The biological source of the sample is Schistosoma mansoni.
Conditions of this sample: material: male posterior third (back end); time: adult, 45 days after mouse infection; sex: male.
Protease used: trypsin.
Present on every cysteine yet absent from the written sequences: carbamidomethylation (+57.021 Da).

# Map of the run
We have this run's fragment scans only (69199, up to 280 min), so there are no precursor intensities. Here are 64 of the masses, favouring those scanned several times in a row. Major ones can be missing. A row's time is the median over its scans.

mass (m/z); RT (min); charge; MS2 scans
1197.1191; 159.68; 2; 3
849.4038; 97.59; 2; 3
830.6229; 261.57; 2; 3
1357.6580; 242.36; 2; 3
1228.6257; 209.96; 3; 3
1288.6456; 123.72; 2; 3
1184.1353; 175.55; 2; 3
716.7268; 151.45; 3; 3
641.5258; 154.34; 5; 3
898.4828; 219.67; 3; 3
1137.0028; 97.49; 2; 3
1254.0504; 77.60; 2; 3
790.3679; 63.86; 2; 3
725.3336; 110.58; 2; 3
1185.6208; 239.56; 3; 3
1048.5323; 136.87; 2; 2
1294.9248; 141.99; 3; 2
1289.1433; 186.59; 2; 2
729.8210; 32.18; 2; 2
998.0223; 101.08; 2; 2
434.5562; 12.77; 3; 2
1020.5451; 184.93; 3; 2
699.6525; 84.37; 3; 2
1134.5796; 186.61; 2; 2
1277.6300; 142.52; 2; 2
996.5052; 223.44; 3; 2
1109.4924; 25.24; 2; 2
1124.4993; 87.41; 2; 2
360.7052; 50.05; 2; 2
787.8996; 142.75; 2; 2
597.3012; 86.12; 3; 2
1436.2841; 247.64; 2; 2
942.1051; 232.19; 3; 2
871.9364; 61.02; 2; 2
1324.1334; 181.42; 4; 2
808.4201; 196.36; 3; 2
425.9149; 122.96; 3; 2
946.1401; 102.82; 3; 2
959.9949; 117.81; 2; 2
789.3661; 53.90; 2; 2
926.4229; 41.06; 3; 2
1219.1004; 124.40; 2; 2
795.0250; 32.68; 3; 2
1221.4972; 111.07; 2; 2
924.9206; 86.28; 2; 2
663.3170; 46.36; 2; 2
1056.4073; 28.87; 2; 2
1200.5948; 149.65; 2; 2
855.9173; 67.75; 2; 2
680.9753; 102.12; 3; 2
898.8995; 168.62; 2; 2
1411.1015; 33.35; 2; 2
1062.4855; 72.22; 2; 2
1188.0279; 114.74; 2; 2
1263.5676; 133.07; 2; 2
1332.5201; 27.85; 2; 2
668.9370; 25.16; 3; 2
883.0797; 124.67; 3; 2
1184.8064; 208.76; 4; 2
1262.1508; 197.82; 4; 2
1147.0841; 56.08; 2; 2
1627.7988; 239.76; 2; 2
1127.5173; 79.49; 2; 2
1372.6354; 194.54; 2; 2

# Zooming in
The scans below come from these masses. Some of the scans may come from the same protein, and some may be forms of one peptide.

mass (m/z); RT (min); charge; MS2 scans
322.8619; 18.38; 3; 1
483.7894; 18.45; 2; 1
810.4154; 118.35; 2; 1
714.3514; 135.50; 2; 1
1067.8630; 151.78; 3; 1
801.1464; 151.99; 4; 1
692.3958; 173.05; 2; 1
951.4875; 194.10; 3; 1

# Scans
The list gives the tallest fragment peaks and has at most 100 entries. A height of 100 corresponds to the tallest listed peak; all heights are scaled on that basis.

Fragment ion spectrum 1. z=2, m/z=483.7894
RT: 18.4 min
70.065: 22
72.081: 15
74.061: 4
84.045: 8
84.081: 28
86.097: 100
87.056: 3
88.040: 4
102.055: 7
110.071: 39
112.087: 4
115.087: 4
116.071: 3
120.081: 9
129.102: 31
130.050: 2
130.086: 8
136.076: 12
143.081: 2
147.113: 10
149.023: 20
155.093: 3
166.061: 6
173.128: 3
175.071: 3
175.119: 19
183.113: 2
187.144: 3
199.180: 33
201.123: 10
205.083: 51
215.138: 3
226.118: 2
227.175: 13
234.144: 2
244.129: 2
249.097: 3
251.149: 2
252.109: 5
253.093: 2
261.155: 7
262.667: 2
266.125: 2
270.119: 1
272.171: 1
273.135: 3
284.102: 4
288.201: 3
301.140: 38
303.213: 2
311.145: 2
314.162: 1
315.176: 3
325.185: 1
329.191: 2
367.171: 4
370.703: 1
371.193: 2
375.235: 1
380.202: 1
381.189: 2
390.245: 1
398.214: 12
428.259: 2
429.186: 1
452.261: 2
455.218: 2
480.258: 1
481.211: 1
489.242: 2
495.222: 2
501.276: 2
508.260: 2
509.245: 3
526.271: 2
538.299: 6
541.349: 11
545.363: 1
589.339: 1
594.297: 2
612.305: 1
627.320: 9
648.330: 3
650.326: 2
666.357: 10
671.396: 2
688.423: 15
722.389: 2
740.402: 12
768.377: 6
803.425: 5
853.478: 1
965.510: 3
Peak identities: y1 +K at 147.113; y2 +N at 261.155; y3 +H at 398.214; y4 +Q at 526.271; y5 +T at 627.320; y5^2+ at 314.162; y6 +L at 740.402; y6^2+ at 370.703; y7 +L at 853.478; b2 +LL at 227.175; y1-18 at 129.102; y1-17 at 130.086; y2-17 at 244.129; y3-18 at 380.202; y3-17 at 381.189; y4-18 at 508.260; y4-17 at 509.245; y6-18 at 722.389; a2 at 199.180; internal-TQH at 367.171; internal-LTQH at 480.258; internal-TQHN at 481.211; T immonium at 74.061; Q-17 immonium at 84.045; K-17 immonium at 84.081; L/I immonium at 86.097; N immonium at 87.056; H immonium at 110.071
Top candidate: LLLTQHNK
Chance of being right: 0.99
Source protein: Signal recognition particle 54 kDa protein (G4VKV4)

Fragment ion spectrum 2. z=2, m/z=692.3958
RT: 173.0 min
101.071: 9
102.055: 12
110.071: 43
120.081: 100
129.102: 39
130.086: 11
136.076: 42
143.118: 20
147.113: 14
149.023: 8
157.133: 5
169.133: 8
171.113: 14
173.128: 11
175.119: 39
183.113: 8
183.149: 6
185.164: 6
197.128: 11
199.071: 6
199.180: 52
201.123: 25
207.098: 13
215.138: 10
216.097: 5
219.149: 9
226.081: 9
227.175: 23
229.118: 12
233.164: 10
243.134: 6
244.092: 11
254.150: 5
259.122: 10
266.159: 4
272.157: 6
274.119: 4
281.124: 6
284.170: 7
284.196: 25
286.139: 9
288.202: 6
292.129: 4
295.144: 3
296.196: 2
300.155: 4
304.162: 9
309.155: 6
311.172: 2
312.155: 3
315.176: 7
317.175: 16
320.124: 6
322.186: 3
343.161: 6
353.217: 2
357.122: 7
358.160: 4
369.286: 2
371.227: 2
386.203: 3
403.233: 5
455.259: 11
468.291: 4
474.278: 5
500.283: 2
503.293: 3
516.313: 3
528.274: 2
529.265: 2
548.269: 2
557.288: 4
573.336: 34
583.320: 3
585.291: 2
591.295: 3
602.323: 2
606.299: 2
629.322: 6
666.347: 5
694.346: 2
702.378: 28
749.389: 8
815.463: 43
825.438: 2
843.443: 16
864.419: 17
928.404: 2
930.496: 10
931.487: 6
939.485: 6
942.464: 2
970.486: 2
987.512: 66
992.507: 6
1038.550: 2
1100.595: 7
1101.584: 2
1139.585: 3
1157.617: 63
Peak identities: y1 +R at 175.119; y2 +E at 304.162; y3 +V at 403.233; y4 +L at 516.313; y5 +G at 573.336; y6 +E at 702.378; y7 +L at 815.463; y8 +D at 930.496; y9 +G at 987.512; y10 +L at 1100.595; y11 +G at 1157.617; b2 +LL at 227.175; b3 +G at 284.196; y3-17 at 386.203; y9-17 at 970.486; a2 at 199.180; internal-LGD at 286.139; internal-LEG at 300.155; internal-GLGD at 343.161; internal-DLE at 358.160; E immonium at 102.055
Top candidate: LLGLGDLEGLVER
Chance of being right: 0.99
Source protein: Signal recognition particle 54 kDa protein (G4VKV4)

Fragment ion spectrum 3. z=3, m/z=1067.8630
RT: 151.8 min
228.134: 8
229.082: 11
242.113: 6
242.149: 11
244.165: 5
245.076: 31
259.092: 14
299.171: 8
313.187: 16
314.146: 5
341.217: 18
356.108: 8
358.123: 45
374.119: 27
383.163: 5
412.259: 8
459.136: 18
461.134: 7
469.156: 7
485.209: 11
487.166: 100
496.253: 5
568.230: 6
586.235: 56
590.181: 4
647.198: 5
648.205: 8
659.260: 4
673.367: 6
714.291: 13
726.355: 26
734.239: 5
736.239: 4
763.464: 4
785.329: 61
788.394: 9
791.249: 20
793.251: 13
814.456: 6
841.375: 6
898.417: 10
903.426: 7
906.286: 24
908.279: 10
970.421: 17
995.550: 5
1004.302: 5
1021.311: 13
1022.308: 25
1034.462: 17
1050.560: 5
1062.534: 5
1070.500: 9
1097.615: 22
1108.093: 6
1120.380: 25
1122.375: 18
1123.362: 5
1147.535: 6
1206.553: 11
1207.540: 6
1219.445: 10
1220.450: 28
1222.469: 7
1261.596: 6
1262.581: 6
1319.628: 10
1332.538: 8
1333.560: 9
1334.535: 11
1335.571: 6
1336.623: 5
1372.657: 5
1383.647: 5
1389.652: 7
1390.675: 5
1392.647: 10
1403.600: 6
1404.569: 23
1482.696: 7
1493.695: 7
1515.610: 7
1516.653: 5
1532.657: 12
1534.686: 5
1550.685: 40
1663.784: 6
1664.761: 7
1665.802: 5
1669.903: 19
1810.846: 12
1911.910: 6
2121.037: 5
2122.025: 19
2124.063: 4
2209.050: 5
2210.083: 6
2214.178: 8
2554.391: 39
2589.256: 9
Peak identities: y5 at 726.355; y6 +D at 841.375; y7 +E at 970.421; y9 +HV at 1206.553; y10 +E at 1335.571; y12 +TG at 1493.695; y13 +G at 1550.685; y14 +I at 1663.784; y15 +F at 1810.846; y16 +T at 1911.910; y18 +PI at 2122.025; y19 +S at 2209.050; y23 at 2589.256; y13-18 at 1532.657; b7-18 at 496.253; b13-18 at 1062.534
Top candidate: GGGALSAVAATHSPITFIGTGEHVEDFEQFR
Chance of being right: 0.90
Source protein: Signal recognition particle 54 kDa protein (G4VKV4)

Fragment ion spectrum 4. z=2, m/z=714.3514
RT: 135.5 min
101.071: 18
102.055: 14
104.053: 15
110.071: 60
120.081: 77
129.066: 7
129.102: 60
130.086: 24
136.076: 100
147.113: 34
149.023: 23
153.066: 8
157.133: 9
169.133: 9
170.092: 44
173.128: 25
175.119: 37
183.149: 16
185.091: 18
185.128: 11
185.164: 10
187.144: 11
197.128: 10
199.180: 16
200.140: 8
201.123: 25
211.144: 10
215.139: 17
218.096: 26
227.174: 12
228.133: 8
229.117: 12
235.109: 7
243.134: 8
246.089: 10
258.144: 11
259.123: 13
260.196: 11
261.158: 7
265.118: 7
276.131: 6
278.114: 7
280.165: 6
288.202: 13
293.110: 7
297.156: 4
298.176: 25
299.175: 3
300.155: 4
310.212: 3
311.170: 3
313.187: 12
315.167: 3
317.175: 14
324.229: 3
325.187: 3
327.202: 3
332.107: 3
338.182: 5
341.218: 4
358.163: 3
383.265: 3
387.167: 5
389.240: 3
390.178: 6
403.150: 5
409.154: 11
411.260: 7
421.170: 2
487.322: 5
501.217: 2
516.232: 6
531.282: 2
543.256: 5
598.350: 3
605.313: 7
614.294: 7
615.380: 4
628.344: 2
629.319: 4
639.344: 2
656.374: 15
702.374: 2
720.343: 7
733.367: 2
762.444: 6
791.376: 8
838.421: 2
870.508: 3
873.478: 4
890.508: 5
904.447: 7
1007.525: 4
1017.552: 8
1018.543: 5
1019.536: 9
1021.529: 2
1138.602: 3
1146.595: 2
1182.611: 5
Peak identities: y1 +K at 147.113; y2 +L at 260.196; y4 +NI at 487.322; y5 +Q at 615.380; y6 +F at 762.444; y7 +Q at 890.508; y9 +YE at 1182.611; b2 +NM at 246.089; b3 +Y at 409.154; y1-18 at 129.102; y1-17 at 130.086; y5-17 at 598.350; y7-17 at 873.478; a2 at 218.096; internal-NIL at 341.218; internal-FQN at 390.178; internal-YEQ at 421.170; Q immonium at 101.071; E immonium at 102.055; M immonium at 104.053; F immonium at 120.081; Y immonium at 136.076
Top candidate: NMYEQFQNILK
Chance of being right: 0.99
Source protein: Signal recognition particle 54 kDa protein (G4VKV4)

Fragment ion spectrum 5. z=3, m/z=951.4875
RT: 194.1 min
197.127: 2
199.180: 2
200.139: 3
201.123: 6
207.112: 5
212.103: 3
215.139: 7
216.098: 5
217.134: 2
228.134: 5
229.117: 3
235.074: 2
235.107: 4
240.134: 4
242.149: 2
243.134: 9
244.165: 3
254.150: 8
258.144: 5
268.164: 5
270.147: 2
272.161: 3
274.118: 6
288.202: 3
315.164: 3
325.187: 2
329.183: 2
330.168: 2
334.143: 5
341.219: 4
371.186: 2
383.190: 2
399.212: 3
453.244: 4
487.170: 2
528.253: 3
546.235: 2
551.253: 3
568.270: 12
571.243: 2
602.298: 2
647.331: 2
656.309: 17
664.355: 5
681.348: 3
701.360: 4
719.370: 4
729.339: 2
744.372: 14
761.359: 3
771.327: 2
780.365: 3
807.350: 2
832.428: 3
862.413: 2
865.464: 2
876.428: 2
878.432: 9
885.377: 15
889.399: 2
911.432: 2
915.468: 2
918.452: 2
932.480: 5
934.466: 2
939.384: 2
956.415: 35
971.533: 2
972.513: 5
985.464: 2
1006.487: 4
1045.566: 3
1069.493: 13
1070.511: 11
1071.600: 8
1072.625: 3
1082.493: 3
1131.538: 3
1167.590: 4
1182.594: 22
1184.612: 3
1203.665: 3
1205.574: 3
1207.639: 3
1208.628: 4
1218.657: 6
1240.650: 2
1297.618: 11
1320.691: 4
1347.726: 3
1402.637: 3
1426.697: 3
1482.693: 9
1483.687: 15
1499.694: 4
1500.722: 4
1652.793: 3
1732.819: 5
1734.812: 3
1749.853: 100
Peak identities: y3 +SHR at 399.212; y4 +E at 528.253; y5 +Q at 656.309; y6 +D at 771.327; y7 +N at 885.377; y8 +A at 956.415; y9 +L at 1069.493; y10 +L at 1182.594; y11 +D at 1297.618; y13 +GQ at 1482.693; y15 +GL at 1652.793; y16 +P at 1749.853; b3 +IGS at 258.144; b7 at 719.370; y8-17 at 939.384; y16-17 at 1732.819; b3-18 at 240.134; b6-18 at 602.298; b7-18 at 701.360; b10-18 at 972.513; b13-17 at 1240.650; internal-QV-28 at 200.139; internal-LS at 201.123; internal-SF-28 at 207.112; internal-SQ at 216.098; internal-QV at 228.134; internal-DL at 229.117; internal-SF at 235.107; internal-LSA-18 at 254.150; internal-IPG at 268.164; internal-LSA at 272.161; internal-SQV at 315.164; internal-PGLG at 325.187; internal-QVL at 341.219; internal-PGLGQ at 453.244; internal-PGLGQD at 568.270; y13 13C at 1483.687
Top candidate: IGSFSQVLSAIPGLGQDLLANDQESHR
Chance of being right: 0.99
Source protein: Signal recognition particle 54 kDa protein (G4VKV4)

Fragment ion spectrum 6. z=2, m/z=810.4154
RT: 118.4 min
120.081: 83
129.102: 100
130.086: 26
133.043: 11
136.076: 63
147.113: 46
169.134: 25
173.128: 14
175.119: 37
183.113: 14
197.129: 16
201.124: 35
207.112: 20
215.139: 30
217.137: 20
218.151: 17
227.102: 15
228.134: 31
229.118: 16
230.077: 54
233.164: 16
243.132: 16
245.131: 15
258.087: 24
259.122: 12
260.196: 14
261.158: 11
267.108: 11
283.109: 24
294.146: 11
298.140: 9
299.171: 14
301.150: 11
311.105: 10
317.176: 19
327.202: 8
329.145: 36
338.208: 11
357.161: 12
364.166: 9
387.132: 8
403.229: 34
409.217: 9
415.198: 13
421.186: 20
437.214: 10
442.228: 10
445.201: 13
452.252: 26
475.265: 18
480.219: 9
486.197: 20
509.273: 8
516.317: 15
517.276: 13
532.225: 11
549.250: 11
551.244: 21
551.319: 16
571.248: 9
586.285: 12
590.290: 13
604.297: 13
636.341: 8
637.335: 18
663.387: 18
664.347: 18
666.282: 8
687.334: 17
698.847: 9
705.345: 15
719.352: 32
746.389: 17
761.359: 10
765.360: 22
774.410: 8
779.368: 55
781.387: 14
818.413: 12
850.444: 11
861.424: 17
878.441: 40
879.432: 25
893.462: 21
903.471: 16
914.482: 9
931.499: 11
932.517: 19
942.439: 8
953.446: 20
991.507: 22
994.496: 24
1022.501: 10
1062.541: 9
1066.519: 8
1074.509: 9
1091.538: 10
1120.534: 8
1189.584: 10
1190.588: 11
Peak identities: y1 +K at 147.113; y3 +CG at 364.166; y4 +G at 421.186; y5 +Q at 549.250; y7 +GL at 719.352; y8 +V at 818.413; y9 +L at 931.499; y10 +M at 1062.541; b5 at 445.201; y1-18 at 129.102; y1-17 at 130.086; y5-17 at 532.225; y9-17 at 914.482; C(cam) immonium at 133.043
Top candidate: GSSNVIMLVGLQGCGK
Chance of being right: 0.90
Source protein: Signal recognition particle 54 kDa protein (G4VKV4)

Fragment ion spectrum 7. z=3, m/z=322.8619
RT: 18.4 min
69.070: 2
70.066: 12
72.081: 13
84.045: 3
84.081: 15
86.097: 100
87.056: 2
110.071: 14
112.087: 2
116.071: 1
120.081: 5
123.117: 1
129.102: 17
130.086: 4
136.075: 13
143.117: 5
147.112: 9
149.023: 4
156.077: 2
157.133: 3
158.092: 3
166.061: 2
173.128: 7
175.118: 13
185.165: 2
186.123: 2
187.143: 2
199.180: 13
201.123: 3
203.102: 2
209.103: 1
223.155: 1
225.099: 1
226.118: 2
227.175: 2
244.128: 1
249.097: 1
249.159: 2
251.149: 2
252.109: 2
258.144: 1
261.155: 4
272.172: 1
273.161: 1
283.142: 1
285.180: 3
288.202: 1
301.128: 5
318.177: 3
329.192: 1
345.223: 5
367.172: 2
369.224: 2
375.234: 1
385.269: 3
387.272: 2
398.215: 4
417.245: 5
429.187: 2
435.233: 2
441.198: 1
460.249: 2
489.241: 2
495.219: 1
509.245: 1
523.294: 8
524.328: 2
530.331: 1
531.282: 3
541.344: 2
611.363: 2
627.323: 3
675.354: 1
Same neutral mass as scan 1, in a different charge state and at about the same time. Shared peaks include that scan's b2, y1, y2, y3 and y5.
Peak identities: y1 +K at 147.112; y2 +N at 261.155; y3 +H at 398.215; y5 +TQ at 627.323; b2 +LL at 227.175; y1-18 at 129.102; y1-17 at 130.086; y2-17 at 244.128; y4-17 at 509.245; a2 at 199.180; internal-HN at 252.109; internal-TQH at 367.172; Q-17 immonium at 84.045; K-17 immonium at 84.081; L/I immonium at 86.097; N immonium at 87.056; H immonium at 110.071
Top candidate: LLLTQHNK
Chance of being right: 0.99
Source protein: Signal recognition particle 54 kDa protein (G4VKV4)

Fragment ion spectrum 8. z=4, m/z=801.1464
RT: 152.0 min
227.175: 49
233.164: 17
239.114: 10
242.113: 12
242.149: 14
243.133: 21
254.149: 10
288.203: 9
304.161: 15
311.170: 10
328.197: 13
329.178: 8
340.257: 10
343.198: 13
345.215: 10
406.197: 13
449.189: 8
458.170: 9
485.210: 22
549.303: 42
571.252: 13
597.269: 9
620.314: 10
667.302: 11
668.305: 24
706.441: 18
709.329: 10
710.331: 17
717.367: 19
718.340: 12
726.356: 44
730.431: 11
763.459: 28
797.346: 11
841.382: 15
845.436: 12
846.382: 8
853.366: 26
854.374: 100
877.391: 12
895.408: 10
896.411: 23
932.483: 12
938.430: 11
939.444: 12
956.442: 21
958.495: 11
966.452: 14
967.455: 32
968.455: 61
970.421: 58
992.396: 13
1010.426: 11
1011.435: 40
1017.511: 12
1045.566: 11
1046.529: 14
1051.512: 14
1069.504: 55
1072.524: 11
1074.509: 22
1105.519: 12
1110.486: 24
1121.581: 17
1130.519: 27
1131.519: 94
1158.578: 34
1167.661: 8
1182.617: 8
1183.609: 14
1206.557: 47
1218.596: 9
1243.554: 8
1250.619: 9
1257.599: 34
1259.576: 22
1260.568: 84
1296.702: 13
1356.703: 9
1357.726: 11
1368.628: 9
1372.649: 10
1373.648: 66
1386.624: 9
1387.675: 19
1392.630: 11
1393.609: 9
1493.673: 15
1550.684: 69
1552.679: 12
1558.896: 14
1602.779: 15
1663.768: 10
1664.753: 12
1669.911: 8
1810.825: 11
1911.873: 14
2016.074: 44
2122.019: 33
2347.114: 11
The same neutral mass as scan 3, at another charge and at about the same time. Recurring here: scan 3's y7, y9, y12, y13, y14, y15, y16 and y18.
Peak identities: y5 at 726.356; y6 +D at 841.382; y7 +E at 970.421; y8 +V at 1069.504; y9 +H at 1206.557; y10^2+ +E at 668.305; y11 +G at 1392.630; y12 +T at 1493.673; y13 +G at 1550.684; y14 +I at 1663.768; y15 +F at 1810.825; y16 +T at 1911.873; y16^2+ at 956.442; y18 +PI at 2122.019; y5-17 at 709.329; y22-18^2+ at 1250.619; internal-GAL at 242.149; internal-ALSA at 343.198
Top candidate: GGGALSAVAATHSPITFIGTGEHVEDFEQFR
Chance of being right: 0.90
Source protein: Signal recognition particle 54 kDa protein (G4VKV4)

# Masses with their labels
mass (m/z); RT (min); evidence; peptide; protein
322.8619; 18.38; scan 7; LLLTQHNK; Signal recognition particle 54 kDa protein (G4VKV4)
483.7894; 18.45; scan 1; LLLTQHNK; Signal recognition particle 54 kDa protein (G4VKV4)
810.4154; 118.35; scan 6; GSSNVIMLVGLQGCGK; Signal recognition particle 54 kDa protein (G4VKV4)
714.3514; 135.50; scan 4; NMYEQFQNILK; Signal recognition particle 54 kDa protein (G4VKV4)
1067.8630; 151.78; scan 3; GGGALSAVAATHSPITFIGTGEHVEDFEQFR; Signal recognition particle 54 kDa protein (G4VKV4)
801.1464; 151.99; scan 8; GGGALSAVAATHSPITFIGTGEHVEDFEQFR; Signal recognition particle 54 kDa protein (G4VKV4)
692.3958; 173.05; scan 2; LLGLGDLEGLVER; Signal recognition particle 54 kDa protein (G4VKV4)
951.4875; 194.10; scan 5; IGSFSQVLSAIPGLGQDLLANDQESHR; Signal recognition particle 54 kDa protein (G4VKV4)

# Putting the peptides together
- Scans 1, 2, 3, 4, 5, 6, 7 and 8: 6 peptides of Signal recognition particle 54 kDa protein (G4VKV4). These scans cover residues 99-114, 256-286, 294-306, 331-368 and 417-424 of its 538 residues.